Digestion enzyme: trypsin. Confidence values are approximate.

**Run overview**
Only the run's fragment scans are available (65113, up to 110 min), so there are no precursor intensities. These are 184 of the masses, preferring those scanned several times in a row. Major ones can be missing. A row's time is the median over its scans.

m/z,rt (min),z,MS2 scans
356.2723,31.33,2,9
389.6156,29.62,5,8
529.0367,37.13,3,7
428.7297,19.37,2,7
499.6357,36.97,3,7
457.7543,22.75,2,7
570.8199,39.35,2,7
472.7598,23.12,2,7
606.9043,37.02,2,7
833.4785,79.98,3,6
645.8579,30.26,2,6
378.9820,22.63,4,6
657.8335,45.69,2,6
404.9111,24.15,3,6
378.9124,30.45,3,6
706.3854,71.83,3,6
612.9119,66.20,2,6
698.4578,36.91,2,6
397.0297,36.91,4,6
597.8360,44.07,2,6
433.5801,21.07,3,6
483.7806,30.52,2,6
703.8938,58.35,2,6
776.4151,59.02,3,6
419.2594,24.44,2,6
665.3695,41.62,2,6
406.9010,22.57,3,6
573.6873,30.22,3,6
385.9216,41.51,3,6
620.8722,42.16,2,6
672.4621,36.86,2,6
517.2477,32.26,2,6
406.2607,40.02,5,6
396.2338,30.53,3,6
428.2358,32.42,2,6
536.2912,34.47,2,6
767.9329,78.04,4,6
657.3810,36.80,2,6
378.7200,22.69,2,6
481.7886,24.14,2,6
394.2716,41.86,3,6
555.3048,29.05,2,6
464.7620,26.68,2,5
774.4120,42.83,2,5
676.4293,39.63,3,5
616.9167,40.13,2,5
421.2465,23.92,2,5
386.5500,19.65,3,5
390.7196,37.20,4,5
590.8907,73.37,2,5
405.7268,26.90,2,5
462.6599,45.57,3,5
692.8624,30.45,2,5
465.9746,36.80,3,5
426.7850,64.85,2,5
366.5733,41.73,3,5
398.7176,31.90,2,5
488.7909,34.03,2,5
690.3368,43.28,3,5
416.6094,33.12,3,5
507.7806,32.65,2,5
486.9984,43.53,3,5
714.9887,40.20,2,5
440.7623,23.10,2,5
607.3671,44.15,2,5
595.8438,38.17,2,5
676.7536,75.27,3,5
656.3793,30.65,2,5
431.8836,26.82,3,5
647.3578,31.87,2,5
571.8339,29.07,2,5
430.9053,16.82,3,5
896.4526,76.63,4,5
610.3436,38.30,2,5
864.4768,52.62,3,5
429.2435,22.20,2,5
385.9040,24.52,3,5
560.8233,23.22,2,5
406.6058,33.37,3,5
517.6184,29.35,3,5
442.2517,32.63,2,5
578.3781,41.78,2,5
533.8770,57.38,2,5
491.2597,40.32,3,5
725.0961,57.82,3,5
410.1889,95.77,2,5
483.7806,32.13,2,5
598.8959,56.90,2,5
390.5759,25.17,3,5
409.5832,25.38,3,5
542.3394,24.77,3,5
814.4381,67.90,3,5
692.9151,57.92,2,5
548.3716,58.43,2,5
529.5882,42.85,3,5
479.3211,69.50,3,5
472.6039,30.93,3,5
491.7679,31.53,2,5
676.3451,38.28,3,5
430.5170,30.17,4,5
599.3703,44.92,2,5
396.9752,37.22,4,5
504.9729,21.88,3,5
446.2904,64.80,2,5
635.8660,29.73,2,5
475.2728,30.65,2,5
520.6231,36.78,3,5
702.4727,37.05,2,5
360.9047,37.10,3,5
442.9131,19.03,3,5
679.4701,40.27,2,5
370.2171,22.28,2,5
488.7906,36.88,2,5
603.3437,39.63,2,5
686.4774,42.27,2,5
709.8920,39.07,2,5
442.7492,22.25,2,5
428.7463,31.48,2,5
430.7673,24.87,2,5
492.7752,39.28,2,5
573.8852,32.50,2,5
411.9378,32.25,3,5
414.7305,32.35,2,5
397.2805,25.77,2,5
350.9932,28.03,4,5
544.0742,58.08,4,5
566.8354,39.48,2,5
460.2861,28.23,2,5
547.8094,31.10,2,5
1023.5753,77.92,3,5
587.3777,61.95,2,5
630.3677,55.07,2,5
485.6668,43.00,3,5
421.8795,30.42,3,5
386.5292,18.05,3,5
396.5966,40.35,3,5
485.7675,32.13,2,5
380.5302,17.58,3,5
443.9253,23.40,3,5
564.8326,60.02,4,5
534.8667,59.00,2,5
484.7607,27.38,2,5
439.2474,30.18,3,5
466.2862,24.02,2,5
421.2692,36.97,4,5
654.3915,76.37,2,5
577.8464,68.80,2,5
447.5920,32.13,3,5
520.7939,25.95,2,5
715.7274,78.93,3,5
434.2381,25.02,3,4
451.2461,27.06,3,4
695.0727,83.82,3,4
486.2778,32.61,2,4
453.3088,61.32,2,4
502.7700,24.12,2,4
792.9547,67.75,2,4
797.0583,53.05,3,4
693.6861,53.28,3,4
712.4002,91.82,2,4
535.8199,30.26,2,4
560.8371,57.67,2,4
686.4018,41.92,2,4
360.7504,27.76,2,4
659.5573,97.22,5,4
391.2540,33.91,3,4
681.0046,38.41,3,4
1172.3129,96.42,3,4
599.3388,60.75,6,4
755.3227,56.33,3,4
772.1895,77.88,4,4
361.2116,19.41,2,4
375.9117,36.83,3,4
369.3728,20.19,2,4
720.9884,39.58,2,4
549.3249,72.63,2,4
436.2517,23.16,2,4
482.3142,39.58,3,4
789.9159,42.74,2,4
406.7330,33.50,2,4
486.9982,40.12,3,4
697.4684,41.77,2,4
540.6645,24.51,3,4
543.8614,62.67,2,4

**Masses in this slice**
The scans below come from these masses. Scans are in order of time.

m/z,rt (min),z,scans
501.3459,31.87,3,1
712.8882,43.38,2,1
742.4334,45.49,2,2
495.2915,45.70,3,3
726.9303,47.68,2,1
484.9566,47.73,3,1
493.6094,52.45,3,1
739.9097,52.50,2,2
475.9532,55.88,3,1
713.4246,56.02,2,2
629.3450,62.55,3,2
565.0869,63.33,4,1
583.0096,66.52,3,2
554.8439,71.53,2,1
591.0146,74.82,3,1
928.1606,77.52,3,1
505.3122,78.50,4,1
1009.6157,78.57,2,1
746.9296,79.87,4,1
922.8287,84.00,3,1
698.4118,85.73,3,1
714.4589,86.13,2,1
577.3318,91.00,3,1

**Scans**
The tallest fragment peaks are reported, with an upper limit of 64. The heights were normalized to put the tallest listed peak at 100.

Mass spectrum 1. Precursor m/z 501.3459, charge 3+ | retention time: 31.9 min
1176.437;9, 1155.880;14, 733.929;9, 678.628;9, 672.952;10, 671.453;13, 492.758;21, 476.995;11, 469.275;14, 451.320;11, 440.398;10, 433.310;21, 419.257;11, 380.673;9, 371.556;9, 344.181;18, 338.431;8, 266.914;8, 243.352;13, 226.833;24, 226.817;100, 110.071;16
Explained peaks: nothing assigned
Call: unidentified

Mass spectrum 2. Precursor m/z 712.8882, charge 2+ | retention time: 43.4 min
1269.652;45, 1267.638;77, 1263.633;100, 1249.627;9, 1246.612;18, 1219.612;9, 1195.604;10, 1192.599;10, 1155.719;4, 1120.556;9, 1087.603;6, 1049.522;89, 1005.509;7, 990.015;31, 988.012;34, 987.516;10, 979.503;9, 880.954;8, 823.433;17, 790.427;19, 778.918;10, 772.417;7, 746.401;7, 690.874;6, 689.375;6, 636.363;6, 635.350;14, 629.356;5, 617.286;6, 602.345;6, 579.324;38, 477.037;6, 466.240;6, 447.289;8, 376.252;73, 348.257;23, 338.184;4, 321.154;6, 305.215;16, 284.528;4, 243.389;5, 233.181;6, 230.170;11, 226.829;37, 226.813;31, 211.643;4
Explained peaks:
mz,ion
305.215,intact tag
321.154,y_2-NH3+
338.184,y_2+
348.257,a_1+
376.252,b_1+
602.345,b_3+
635.350,y_5+
689.375,b_4+
772.417,b_5-H2O+
790.427,b_5+
823.433,y_7+
1049.522,y_9+
1087.603,b_8+
Call: (tmtpro)-APESTPTVYR
Confidence: high, 99%

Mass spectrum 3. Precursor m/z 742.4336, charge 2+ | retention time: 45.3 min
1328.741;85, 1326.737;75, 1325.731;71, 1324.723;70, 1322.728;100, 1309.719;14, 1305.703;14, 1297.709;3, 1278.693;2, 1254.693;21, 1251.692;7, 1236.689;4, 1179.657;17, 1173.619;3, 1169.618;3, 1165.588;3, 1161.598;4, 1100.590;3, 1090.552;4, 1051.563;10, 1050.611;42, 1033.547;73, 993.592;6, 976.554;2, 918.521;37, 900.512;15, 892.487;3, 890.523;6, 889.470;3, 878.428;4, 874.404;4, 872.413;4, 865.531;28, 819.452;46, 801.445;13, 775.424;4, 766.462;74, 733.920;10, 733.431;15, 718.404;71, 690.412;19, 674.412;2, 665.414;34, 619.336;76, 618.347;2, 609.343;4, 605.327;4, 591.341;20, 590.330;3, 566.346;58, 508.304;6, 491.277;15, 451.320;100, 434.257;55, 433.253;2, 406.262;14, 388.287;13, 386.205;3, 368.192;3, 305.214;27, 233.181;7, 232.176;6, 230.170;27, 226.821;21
Explained peaks:
mz,ion
305.214,intact tag
386.205,int. GQVT
406.262,a_1+
434.257,b_1+
451.320,y_1+
491.277,b_2+
566.346,y_2+
591.341,a_3+
619.336,b_3+
665.414,y_3+
690.412,a_4+
718.404,b_4+
733.431,precursor-H2O++
733.920,precursor-NH3++
766.462,y_4+
801.445,b_5-H2O+
819.452,b_5+
865.531,y_5+
890.523,a_6+
900.512,b_6-H2O+
918.521,b_6+
976.554,y_6-NH3+
993.592,y_6+
1033.547,b_7+
1050.611,y_7+
Call: (tmtpro)-EGQVTVDK(tmtpro)
Confidence: high, 99%

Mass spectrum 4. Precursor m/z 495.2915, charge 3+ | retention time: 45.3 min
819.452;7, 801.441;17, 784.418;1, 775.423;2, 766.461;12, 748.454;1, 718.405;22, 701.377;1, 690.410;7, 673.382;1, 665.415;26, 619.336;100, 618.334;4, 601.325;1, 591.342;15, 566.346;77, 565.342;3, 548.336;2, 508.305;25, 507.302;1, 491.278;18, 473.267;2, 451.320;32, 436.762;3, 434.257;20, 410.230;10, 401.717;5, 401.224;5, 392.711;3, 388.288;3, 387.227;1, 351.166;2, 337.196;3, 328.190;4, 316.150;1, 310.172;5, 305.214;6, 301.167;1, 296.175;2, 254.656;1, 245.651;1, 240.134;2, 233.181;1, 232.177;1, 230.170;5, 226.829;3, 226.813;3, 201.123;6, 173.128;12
Same neutral mass as scan 3, in a different charge state and at about the same time. Shared peaks include scan 3's b_2+, b_3+, b_4+, b_5+, y_1+, y_2+, y_3+ and y_4+.
Explained peaks:
mz,ion
173.128,int. VT-CO
201.123,int. VT
305.214,intact tag
316.150,int. TVD
434.257,b_1+
451.320,y_1+
473.267,b_2-H2O+
491.278,b_2+
548.336,y_2-H2O+
566.346,y_2+
591.342,a_3+
601.325,b_3-H2O+
619.336,b_3+
665.415,y_3+
690.410,a_4+
701.377,b_4-NH3+
718.405,b_4+
748.454,y_4-H2O+
766.461,y_4+
801.441,b_5-H2O+
819.452,b_5+
Call: (tmtpro)-EGQVTVDK(tmtpro)
Confidence: high, 99%

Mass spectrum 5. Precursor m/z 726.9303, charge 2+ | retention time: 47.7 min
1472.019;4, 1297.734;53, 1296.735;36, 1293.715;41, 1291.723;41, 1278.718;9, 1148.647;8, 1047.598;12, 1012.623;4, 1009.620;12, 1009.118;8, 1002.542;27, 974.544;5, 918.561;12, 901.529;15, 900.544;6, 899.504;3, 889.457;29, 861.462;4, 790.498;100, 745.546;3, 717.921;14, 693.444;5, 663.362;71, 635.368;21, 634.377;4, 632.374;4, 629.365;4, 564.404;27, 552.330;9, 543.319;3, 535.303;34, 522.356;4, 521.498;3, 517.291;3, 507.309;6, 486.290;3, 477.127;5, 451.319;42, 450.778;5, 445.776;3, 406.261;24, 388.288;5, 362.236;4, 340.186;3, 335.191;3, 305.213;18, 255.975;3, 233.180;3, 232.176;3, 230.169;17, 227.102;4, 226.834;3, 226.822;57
Explained peaks:
mz,ion
227.102,int. PE
305.213,intact tag
340.186,int. PEL
406.261,b_1+
450.778,y_5-H2O++
451.319,y_1+
507.309,a_2+
517.291,b_2-H2O+
535.303,b_2+
564.404,y_2+
635.368,a_3+
663.362,b_3+
693.444,y_3+
717.921,precursor-H2O++
790.498,y_4+
861.462,a_5+
889.457,b_5+
900.544,y_5-H2O+
901.529,y_5-NH3+
918.561,y_5+
974.544,a_6+
1002.542,b_6+
1047.598,y_6+
Call: (tmtpro)-TEQPELK(tmtpro)
Confidence: high, 99%

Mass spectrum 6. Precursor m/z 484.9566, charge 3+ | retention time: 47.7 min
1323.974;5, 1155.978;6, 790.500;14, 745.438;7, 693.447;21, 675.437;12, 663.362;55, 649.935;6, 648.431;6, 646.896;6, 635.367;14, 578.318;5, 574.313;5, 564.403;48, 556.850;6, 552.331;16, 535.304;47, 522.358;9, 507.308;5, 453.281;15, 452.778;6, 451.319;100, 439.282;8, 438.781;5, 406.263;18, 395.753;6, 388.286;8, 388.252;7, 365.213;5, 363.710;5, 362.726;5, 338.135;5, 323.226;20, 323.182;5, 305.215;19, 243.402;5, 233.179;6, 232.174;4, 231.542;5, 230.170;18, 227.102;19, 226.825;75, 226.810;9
The same neutral mass as scan 5, at another charge and at about the same time. The peaks in common include that scan's b_1+, b_2+, b_3+, y_1+, y_2+, y_3+ and y_4+.
Explained peaks:
mz,ion
227.102,int. PE
305.215,intact tag
395.753,y_4++
406.263,b_1+
451.319,y_1+
507.308,a_2+
535.304,b_2+
564.403,y_2+
635.367,a_3+
663.362,b_3+
675.437,y_3-H2O+
693.447,y_3+
790.500,y_4+
Call: (tmtpro)-TEQPELK(tmtpro)
Confidence: high, 99%

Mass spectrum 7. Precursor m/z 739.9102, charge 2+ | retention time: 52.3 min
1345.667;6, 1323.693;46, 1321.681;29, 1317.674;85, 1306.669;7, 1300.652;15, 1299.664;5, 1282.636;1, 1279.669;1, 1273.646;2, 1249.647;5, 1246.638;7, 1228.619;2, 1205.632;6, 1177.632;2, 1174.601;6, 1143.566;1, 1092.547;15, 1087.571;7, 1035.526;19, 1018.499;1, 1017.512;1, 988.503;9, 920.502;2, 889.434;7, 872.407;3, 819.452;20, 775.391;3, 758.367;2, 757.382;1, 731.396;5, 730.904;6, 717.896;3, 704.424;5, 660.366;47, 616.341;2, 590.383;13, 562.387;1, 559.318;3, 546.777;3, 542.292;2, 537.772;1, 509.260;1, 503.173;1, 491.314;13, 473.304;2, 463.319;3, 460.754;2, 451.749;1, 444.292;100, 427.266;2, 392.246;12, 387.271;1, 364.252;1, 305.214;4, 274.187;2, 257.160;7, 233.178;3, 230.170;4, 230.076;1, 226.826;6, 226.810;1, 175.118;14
Explained peaks:
mz,ion
175.118,y_1+
230.076,int. ND
257.160,y_2-NH3+
274.187,y_2+
305.214,intact tag
364.252,a_1+
387.271,y_3+
392.246,b_1+
427.266,y_4-NH3+
444.292,y_4+
463.319,a_2+
473.304,b_2-H2O+
491.314,b_2+
542.292,y_5-NH3+
559.318,y_5+
562.387,a_3+
590.383,b_3+
660.366,y_6+
704.424,b_4+
730.904,precursor-H2O++
731.396,precursor-NH3++
757.382,y_7-H2O+
758.367,y_7-NH3+
775.391,y_7+
819.452,b_5+
872.407,y_8-NH3+
889.434,y_8+
920.502,b_6+
988.503,y_9+
1017.512,b_7-H2O+
1018.499,b_7-NH3+
1035.526,b_7+
1087.571,y_10+
1092.547,b_8+
1177.632,a_9+
1205.632,b_9+
Call: (tmtpro)-SVVNDTDGIVR
Confidence: high, 99%

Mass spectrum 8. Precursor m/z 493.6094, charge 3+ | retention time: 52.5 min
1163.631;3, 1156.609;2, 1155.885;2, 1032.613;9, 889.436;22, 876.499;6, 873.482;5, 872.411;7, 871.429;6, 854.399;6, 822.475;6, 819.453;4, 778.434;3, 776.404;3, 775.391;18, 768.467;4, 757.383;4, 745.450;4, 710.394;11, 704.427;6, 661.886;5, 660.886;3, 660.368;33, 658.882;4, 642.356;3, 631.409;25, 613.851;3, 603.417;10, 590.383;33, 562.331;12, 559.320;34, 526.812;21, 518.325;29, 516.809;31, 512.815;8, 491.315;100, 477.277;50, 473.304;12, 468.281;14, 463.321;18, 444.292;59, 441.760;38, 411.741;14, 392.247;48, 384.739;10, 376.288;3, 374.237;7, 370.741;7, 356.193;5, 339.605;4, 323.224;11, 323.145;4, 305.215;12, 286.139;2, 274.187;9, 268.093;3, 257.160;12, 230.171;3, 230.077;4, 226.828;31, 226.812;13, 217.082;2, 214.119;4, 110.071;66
The same neutral mass as scan 7, at another charge and at about the same time. Recurring here: scan 7's b_4+, b_5+, y_2+, y_4+, y_5+, y_6+, y_7+ and y_8+.
Explained peaks:
mz,ion
214.119,int. VN
217.082,int. DT
230.077,int. ND
257.160,y_2-NH3+
274.187,y_2+
286.139,int. DGI
305.215,intact tag
392.247,b_1+
444.292,y_4+
463.321,a_2+
473.304,b_2-H2O+
491.315,b_2+
559.320,y_5+
590.383,b_3+
642.356,y_6-H2O+
660.368,y_6+
704.427,b_4+
757.383,y_7-H2O+
775.391,y_7+
819.453,b_5+
871.429,y_8-H2O+
872.411,y_8-NH3+
889.436,y_8+
Call: (tmtpro)-SVVNDTDGIVR
Confidence: high, 99%

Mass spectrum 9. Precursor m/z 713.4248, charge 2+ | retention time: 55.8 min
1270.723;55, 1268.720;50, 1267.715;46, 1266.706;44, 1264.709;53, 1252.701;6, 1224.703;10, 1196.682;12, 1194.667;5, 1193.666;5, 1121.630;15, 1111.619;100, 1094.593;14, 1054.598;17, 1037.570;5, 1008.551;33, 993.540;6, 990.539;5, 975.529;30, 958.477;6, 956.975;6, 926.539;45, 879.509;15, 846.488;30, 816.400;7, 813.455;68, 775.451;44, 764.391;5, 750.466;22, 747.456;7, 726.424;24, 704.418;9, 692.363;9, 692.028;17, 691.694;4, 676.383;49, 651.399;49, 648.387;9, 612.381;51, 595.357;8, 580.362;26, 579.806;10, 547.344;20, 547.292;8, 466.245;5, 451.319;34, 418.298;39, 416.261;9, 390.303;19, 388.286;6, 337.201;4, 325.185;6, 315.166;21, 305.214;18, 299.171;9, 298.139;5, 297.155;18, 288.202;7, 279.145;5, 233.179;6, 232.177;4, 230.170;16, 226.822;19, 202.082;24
Explained peaks:
mz,ion
305.214,intact tag
390.303,a_1+
418.298,b_1+
451.319,y_1+
547.344,b_2+
580.362,y_2+
648.387,a_3+
651.399,y_3+
676.383,b_3+
704.418,precursor-H2O++
747.456,a_4+
750.466,y_4+
775.451,b_4+
846.488,b_5+
879.509,y_5+
975.529,b_6+
990.539,y_6-H2O+
1008.551,y_6+
Call: (tmtpro)-IEEVAEK(tmtpro)
Confidence: high, 99%

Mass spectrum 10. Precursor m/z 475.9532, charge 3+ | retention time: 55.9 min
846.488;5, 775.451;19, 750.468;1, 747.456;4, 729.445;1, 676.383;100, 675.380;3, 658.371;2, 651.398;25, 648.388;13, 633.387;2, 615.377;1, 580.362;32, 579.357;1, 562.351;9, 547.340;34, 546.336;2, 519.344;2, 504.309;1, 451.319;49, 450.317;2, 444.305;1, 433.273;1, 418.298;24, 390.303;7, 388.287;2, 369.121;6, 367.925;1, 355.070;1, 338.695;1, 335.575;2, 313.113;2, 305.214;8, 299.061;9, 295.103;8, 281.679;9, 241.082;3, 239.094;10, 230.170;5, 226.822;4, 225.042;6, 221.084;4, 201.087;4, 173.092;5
Same neutral mass as scan 9, at another charge and at about the same time. Shared peaks include that scan's b_2+, b_3+, b_4+, b_5+, y_1+, y_2+, y_3+ and y_4+.
Explained peaks:
mz,ion
173.092,int. AE-CO
201.087,int. AE
281.679,y_2-H2O++
305.214,intact tag
390.303,a_1+
418.298,b_1+
451.319,y_1+
519.344,a_2+
547.340,b_2+
562.351,y_2-H2O+
580.362,y_2+
633.387,y_3-H2O+
648.388,a_3+
651.398,y_3+
658.371,b_3-H2O+
676.383,b_3+
747.456,a_4+
750.468,y_4+
775.451,b_4+
846.488,b_5+
Call: (tmtpro)-IEEVAEK(tmtpro)
Confidence: high, 99%

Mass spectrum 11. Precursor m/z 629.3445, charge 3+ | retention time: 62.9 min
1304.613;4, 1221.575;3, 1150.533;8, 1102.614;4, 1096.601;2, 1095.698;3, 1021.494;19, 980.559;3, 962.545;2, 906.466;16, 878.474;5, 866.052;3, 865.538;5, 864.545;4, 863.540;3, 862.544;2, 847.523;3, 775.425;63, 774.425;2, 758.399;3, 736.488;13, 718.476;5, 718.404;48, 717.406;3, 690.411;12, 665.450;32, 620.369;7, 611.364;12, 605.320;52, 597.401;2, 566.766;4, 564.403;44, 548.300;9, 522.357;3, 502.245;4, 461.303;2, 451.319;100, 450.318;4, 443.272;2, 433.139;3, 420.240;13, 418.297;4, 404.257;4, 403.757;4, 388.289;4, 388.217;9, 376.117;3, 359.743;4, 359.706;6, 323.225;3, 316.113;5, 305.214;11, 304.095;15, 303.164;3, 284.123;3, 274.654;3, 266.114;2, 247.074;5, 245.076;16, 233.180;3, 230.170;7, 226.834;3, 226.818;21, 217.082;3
Explained peaks:
mz,ion
217.082,int. DE-CO
245.076,int. DE
247.074,int. MD
304.095,int. GMD
305.214,intact tag
316.113,int. DEA
359.743,y_4-H2O++
376.117,int. MDE
420.240,b_1+
433.139,int. GMDE
451.319,y_1+
548.300,b_2+
564.403,y_2+
605.320,b_3+
665.450,y_3+
690.411,a_4+
718.404,b_4+
718.476,y_4-H2O+
736.488,y_4+
758.399,b_5-NH3+
775.425,b_5+
847.523,y_5-H2O+
865.538,y_5+
878.474,a_6+
906.466,b_6+
962.545,y_6-H2O+
980.559,y_6+
1021.494,b_7+
1150.533,b_8+
1221.575,b_9+
1304.613,b_10-H2O+
Call: (tmtpro)-DQGLGMDEATLK(tmtpro)
Confidence: high, 99%

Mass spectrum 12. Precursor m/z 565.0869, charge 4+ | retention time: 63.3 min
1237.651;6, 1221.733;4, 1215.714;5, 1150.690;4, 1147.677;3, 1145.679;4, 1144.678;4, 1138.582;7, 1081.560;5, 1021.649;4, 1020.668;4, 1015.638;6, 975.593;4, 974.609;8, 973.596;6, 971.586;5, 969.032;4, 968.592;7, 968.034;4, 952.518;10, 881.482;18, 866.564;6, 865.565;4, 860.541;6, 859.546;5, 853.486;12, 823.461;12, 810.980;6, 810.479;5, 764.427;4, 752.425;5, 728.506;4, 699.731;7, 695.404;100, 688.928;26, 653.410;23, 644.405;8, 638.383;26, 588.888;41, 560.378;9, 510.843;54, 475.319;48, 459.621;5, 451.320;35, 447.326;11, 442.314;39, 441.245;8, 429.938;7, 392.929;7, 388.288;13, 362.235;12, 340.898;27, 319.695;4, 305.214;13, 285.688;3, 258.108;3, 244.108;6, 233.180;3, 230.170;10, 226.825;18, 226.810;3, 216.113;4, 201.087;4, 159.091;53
Explained peaks:
mz,ion
159.091,imm W
201.087,int. AE
216.113,int. GW-CO
244.108,int. GW
258.108,int. AEG
305.214,intact tag
340.898,y_3+++
362.235,b_1+
392.929,y_5+++
442.314,y_2++
447.326,a_2+
451.320,y_1+
459.621,y_7+++
475.319,b_2+
510.843,y_3++
560.378,y_4++
588.888,y_5++
638.383,b_3+
644.405,y_6-H2O++
653.410,y_6++
688.928,y_7++
695.404,b_4+
810.479,y_9++
810.980,y_9++ 13C
853.486,a_5+
881.482,b_5+
952.518,b_6+
1081.560,b_7+
1138.582,b_8+
1237.651,b_9+
Call: (tmtpro)-GLYGWAEGVHK(tmtpro)K(tmtpro)
Confidence: high, 99%

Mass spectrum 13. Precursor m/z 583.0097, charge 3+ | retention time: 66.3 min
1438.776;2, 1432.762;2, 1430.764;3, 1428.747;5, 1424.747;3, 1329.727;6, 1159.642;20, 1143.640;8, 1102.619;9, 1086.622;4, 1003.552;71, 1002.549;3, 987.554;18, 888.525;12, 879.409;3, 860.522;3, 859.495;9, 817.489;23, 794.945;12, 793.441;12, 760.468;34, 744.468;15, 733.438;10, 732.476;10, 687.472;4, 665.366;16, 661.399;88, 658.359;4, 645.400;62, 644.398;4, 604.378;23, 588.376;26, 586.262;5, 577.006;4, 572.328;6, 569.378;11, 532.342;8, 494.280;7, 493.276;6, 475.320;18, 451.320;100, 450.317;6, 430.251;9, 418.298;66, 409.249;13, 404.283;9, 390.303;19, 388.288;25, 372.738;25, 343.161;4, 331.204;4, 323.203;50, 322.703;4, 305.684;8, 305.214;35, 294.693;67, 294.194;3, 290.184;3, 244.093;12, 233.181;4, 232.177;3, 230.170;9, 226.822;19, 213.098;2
Explained peaks:
mz,ion
244.093,int. GAD
294.693,y_2++
305.214,intact tag
323.203,y_3++
343.161,int. VGAD
372.738,y_4++
390.303,a_1+
418.298,b_1+
430.251,y_5++
451.320,y_1+
494.280,y_7++
572.328,y_9++
577.006,precursor-H2O+++
588.376,y_2+
604.378,b_2+
645.400,y_3+
661.399,b_3+
665.366,y_10++
732.476,a_4+
744.468,y_4+
760.468,b_4+
817.489,b_5+
859.495,y_5+
888.525,b_6+
987.554,y_7+
1003.552,b_7+
1086.622,y_8+
1102.619,b_8+
1143.640,y_9+
1159.642,b_9+
1329.727,y_10+
Call: (tmtpro)-IWGVGADVGHK(tmtpro)
Confidence: high, 99%

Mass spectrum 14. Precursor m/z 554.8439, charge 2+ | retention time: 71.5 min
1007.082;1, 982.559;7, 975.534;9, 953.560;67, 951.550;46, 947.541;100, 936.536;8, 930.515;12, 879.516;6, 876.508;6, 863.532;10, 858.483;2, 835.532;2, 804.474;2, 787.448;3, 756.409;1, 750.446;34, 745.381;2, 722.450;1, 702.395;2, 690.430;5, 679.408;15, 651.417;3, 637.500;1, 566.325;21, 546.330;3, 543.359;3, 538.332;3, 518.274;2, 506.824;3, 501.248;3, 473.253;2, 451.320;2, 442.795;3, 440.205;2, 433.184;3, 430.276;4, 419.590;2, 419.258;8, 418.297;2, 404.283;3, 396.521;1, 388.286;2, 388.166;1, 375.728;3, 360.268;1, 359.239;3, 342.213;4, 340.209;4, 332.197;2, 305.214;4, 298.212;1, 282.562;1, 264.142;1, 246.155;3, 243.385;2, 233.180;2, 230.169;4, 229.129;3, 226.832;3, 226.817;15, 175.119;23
Explained peaks:
mz,ion
175.119,y_1+
229.129,y_2-NH3+
246.155,y_2+
298.212,int. LAL
305.214,intact tag
332.197,int. FLA
342.213,y_3-NH3+
359.239,y_3+
419.258,b_1+
430.276,y_4+
538.332,a_2+
543.359,y_5+
546.330,precursor-NH3++
566.325,b_2+
651.417,a_3+
679.408,b_3+
690.430,y_6+
722.450,a_4+
750.446,b_4+
835.532,a_5+
863.532,b_5+
Call: (tmtpro)-NFLALAR
Confidence: fairly high, 95%

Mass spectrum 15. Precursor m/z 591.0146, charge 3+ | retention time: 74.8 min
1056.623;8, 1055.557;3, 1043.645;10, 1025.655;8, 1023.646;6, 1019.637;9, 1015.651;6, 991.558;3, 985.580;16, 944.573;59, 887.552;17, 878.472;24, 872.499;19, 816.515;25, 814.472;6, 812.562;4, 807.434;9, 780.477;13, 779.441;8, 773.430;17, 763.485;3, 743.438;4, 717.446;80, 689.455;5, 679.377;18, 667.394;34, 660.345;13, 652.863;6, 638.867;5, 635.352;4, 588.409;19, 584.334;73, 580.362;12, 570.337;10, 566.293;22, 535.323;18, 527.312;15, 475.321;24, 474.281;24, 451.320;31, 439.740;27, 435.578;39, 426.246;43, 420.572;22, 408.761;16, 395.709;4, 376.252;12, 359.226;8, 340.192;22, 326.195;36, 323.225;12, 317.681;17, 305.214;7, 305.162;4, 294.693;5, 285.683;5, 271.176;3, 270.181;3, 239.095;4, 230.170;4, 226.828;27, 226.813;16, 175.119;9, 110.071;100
Explained peaks:
mz,ion
305.214,intact tag
451.320,y_1+
566.293,b_2+
580.362,y_2+
667.394,y_3+
679.377,b_3+
743.438,b_4-CH4SO+
779.441,a_4+
780.477,y_4+
807.434,b_4+
814.472,b_5-CH4SO+
878.472,b_5+
991.558,b_6+
Call: (tmtpro)-M(ox)NIQALLSEK(tmtpro)
Confidence: high, 99%

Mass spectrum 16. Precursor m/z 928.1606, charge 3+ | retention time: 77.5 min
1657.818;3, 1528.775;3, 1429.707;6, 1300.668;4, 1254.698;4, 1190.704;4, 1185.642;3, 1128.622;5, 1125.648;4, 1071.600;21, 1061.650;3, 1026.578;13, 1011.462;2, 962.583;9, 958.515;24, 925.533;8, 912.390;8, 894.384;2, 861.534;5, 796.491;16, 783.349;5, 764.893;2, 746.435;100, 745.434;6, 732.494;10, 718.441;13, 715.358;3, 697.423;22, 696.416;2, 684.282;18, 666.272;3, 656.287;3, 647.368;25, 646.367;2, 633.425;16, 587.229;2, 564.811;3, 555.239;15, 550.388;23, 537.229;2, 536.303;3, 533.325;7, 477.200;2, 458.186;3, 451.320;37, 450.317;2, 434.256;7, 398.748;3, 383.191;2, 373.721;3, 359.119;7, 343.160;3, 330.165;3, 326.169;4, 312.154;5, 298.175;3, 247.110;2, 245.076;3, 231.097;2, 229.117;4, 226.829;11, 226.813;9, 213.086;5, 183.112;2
Explained peaks:
mz,ion
213.086,int. PD
229.117,int. DI
231.097,int. TE
245.076,int. DE
247.110,int. VM(ox)
312.154,int. VPD
326.169,int. PDI
330.165,int. EVT
343.160,int. DIGG
359.119,int. GGDE
383.191,int. PDIG
398.748,y_4++
434.256,b_1+
451.320,y_1+
477.200,int. TEVM(ox)
533.325,b_2+
550.388,y_2+
555.239,int. PDIGGD
633.425,y_3-CH4SO+
647.368,b_3+
697.423,y_3+
718.441,a_4+
732.494,y_4-CH4SO+
746.435,b_4+
796.491,y_4+
861.534,y_5-CH4SO+
925.533,y_5+
958.515,b_6+
962.583,y_6-CH4SO+
1026.578,y_6+
1061.650,y_7-CH4SO+
1071.600,b_7+
1125.648,y_7+
1128.622,b_8+
1185.642,b_9+
1254.698,y_8+
1300.668,b_10+
1429.707,b_11+
1528.775,b_12+
1657.818,b_13+
Call: (tmtpro)-EVNVPDIGGDEVEVTEVM(ox)VK(tmtpro)
Confidence: high, 99%

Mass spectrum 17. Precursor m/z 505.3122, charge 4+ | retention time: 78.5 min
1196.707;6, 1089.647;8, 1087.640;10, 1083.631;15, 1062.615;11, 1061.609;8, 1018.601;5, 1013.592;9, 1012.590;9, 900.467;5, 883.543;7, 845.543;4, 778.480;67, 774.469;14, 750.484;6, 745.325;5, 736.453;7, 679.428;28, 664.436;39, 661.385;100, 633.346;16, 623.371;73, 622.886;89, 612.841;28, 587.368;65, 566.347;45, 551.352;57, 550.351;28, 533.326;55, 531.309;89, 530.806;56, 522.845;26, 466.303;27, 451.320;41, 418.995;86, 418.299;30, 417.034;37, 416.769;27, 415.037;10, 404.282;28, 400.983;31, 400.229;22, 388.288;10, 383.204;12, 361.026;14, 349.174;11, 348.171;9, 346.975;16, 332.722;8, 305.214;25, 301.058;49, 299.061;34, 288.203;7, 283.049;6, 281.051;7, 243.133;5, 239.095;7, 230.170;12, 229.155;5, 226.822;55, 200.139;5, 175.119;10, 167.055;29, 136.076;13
Explained peaks:
mz,ion
175.119,y_1+
305.214,intact tag
383.204,y_3-NH3+
400.229,y_3+
416.769,y_4++
418.299,b_1+
466.303,y_5++
522.845,y_6++
533.326,b_2+
587.368,y_7++
622.886,y_8++
661.385,b_3+
679.428,y_9++
774.469,b_4+
1087.640,b_7+
Call: (tmtpro)-LDQLAEIVK(tmtpro)PQR
Confidence: high, 99%
Probable co-eluting peptide: (tmtpro)-VFLNIGDK(tmtpro)/3 at m/z 505.31, with y_1+ 451.320, b_2+ 551.352, y_2+ 566.347, y_3+ 623.371, b_3+ 664.436, y_4+ 736.453, b_4+ 778.480

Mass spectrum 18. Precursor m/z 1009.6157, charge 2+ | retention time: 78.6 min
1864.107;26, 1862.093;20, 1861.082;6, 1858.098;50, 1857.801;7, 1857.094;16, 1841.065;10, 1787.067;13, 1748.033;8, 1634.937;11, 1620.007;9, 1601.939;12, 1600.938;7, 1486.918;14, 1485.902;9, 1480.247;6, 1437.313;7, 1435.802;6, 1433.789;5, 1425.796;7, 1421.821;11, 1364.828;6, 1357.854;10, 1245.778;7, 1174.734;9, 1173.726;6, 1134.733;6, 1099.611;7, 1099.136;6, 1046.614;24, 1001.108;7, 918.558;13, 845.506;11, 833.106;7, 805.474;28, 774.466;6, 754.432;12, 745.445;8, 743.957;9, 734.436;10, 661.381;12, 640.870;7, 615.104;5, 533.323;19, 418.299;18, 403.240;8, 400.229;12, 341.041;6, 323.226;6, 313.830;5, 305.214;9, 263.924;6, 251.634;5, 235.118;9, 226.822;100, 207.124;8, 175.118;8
Same neutral mass as scan 17, in a different charge state and at about the same time. Recurring here: scan 17's b_1+, b_2+, b_3+, b_4+, y_1+ and y_3+.
Explained peaks:
mz,ion
175.118,y_1+
305.214,intact tag
400.229,y_3+
418.299,b_1+
533.323,b_2+
661.381,b_3+
774.466,b_4+
845.506,b_5+
1001.108,precursor-NH3++
1173.726,y_7+
1174.734,y_7+ 13C
1357.854,y_9+
1485.902,y_10+
1600.938,y_11+
1601.939,y_11+ 13C
Call: (tmtpro)-LDQLAEIVK(tmtpro)PQR
Confidence: high, 99%

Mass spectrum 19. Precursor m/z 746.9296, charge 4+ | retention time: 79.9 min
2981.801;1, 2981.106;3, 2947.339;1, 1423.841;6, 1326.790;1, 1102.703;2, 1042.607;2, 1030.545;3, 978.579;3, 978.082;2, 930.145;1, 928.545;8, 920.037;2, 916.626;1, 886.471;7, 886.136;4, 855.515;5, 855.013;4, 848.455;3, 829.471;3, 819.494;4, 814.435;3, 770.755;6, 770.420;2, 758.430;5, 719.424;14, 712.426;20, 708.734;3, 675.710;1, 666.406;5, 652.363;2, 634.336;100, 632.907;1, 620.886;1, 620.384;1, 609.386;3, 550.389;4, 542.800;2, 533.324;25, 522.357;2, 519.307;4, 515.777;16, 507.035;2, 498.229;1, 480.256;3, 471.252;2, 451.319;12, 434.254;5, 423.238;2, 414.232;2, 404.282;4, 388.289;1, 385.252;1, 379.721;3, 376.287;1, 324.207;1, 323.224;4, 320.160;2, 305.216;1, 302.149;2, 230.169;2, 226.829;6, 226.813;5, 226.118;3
Explained peaks:
mz,ion
302.149,int. FAT-H2O
305.216,intact tag
320.160,int. FAT
385.252,y_3+
434.254,b_1+
498.229,int. PQSNA
533.324,b_2+
620.384,y_7++
620.886,y_7++ 13C
712.426,y_9++
758.430,b_4+
819.494,y_11++
855.013,y_12++
855.515,int. HWVK(tmtpro)
916.626,y_5+
920.037,y_13-NH3++
928.545,y_13++
978.082,y_14++
978.579,y_14++ 13C
1030.545,b_7+
1102.703,y_6+
1326.790,y_8+
1423.841,y_9+
Call: (tmtpro)-EVPQSNAVFATIPSHWVK(tmtpro)PLR
Confidence: high, 99%

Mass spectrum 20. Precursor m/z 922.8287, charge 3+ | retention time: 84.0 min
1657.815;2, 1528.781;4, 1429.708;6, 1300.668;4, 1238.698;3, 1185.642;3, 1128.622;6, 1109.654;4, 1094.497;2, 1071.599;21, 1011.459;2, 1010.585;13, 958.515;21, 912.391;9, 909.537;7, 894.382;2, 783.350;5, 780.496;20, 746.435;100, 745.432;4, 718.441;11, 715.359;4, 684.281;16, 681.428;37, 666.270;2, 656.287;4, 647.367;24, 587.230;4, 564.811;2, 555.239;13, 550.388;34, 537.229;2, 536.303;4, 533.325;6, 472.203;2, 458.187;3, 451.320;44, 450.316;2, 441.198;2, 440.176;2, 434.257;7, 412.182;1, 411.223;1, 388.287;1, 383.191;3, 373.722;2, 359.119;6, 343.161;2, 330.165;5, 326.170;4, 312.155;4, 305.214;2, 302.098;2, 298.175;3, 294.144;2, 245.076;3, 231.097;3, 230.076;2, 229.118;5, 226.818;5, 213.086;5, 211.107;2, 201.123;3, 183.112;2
Compared with scan 16, the neutral mass is about 16.00 Da lighter. Recurring here: scan 16's b_8+, b_9+, b_10+, b_11+, b_12+, b_13+, y_1+ and y_2+. Shifted by that mass: scan 16's y_3+ to 681.428, y_4+ to 780.496, y_5+ to 909.537, y_6+ to 1010.585, y_7+ to 1109.654.
Explained peaks:
mz,ion
183.112,int. VT-H2O
201.123,int. VT
213.086,int. PD
229.118,int. DI
230.076,int. GGD
231.097,int. TE
245.076,int. DE
302.098,int. GDE
305.214,intact tag
312.155,int. VPD
326.170,int. PDI
330.165,int. EVT
343.161,int. DIGG
359.119,int. GGDE
383.191,int. PDIG
434.257,b_1+
451.320,y_1+
533.325,b_2+
550.388,y_2+
555.239,int. PDIGGD
647.367,b_3+
681.428,y_3+
718.441,a_4+
746.435,b_4+
780.496,y_4+
909.537,y_5+
958.515,b_6+
1010.585,y_6+
1071.599,b_7+
1109.654,y_7+
1128.622,b_8+
1185.642,b_9+
1238.698,y_8+
1300.668,b_10+
1429.708,b_11+
1528.781,b_12+
1657.815,b_13+
Call: (tmtpro)-EVNVPDIGGDEVEVTEVMVK(tmtpro)
Confidence: high, 99%

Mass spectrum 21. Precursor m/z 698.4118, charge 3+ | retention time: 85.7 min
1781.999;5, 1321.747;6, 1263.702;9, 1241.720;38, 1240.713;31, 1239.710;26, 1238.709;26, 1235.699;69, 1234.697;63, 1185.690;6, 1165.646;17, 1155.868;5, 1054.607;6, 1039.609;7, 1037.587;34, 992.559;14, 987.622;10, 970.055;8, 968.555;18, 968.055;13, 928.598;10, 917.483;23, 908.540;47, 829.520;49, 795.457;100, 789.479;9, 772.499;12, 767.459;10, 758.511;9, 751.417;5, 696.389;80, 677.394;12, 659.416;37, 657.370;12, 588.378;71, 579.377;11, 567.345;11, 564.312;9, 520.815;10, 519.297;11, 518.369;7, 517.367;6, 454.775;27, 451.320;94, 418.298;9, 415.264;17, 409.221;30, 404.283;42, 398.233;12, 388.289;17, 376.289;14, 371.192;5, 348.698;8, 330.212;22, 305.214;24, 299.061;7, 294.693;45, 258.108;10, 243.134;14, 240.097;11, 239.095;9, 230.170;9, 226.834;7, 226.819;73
Explained peaks:
mz,ion
240.097,int. EQ-H2O
243.134,int. LE
258.108,int. EQ
294.693,y_2++
305.214,intact tag
330.212,y_3++
371.192,int. LEQ
376.289,a_1+
404.283,b_1+
415.264,y_5++
451.320,y_1+
567.345,b_2+
588.378,y_2+
659.416,y_3+
696.389,b_3+
767.459,a_4+
772.499,y_4+
795.457,b_4+
829.520,y_5+
908.540,b_5+
928.598,y_6+
1037.587,b_6+
1165.646,b_7+
1185.690,y_8+
Call: (tmtpro)-VYEVLEQVGLAHK(tmtpro)
Confidence: high, 99%

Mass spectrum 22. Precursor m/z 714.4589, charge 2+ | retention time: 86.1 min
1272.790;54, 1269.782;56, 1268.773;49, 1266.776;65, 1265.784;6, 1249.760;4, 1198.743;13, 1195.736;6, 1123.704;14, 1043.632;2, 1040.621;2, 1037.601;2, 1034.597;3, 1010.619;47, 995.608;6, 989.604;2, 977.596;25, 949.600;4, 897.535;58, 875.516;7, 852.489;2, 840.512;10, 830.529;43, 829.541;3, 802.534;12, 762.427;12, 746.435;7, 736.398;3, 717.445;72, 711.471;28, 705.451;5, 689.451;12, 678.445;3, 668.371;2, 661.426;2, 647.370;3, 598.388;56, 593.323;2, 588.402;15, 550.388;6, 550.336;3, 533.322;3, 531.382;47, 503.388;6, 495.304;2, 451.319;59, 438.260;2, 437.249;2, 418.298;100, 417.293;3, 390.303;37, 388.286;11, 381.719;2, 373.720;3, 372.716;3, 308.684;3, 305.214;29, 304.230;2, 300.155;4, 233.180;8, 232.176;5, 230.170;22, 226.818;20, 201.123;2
Explained peaks:
mz,ion
300.155,int. IGE
305.214,intact tag
390.303,a_1+
418.298,b_1+
451.319,y_1+
503.388,a_2+
531.382,b_2+
588.402,b_3+
598.388,y_2+
689.451,a_4+
705.451,precursor-H2O++
711.471,y_3+
717.445,b_4+
802.534,a_5+
830.529,b_5+
840.512,y_4+
897.535,y_5+
949.600,a_6+
977.596,b_6+
1010.619,y_6+
Call: (tmtpro)-LIGEIFK(tmtpro)
Confidence: high, 99%

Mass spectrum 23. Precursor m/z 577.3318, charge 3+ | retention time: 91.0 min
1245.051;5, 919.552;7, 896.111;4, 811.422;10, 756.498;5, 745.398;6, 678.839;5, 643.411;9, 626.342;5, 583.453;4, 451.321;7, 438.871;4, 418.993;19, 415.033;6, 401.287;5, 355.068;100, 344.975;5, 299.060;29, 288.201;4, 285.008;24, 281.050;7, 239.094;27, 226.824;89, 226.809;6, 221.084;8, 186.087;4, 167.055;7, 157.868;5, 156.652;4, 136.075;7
Explained peaks:
mz,ion
136.075,imm Y
288.201,y_2+
401.287,y_3+
626.342,b_3+
643.411,y_5+
756.498,y_6+
811.422,b_5+
919.552,y_7+
Call: (tmtpro)-TGYGQYLLELLR
Confidence: fairly high, 90%

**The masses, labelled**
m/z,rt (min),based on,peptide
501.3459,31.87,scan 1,unknown
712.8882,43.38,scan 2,(tmtpro)-APESTPTVYR
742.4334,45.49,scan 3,(tmtpro)-EGQVTVDK(tmtpro)
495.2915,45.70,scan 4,(tmtpro)-EGQVTVDK(tmtpro)
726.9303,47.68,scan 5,(tmtpro)-TEQPELK(tmtpro)
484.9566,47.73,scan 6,(tmtpro)-TEQPELK(tmtpro)
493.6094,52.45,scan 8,(tmtpro)-SVVNDTDGIVR
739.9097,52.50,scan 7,(tmtpro)-SVVNDTDGIVR
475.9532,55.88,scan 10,(tmtpro)-IEEVAEK(tmtpro)
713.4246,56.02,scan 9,(tmtpro)-IEEVAEK(tmtpro)
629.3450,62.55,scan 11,(tmtpro)-DQGLGMDEATLK(tmtpro)
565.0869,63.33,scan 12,(tmtpro)-GLYGWAEGVHK(tmtpro)K(tmtpro)
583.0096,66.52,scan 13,(tmtpro)-IWGVGADVGHK(tmtpro)
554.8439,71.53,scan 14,(tmtpro)-NFLALAR
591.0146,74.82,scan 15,(tmtpro)-M(ox)NIQALLSEK(tmtpro)
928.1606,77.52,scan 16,(tmtpro)-EVNVPDIGGDEVEVTEVM(ox)VK(tmtpro)
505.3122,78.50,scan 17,(tmtpro)-LDQLAEIVK(tmtpro)PQR
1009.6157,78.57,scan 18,(tmtpro)-LDQLAEIVK(tmtpro)PQR
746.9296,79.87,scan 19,(tmtpro)-EVPQSNAVFATIPSHWVK(tmtpro)PLR
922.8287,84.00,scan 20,(tmtpro)-EVNVPDIGGDEVEVTEVMVK(tmtpro)
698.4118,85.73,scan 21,(tmtpro)-VYEVLEQVGLAHK(tmtpro)
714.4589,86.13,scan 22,(tmtpro)-LIGEIFK(tmtpro)
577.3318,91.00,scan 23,(tmtpro)-TGYGQYLLELLR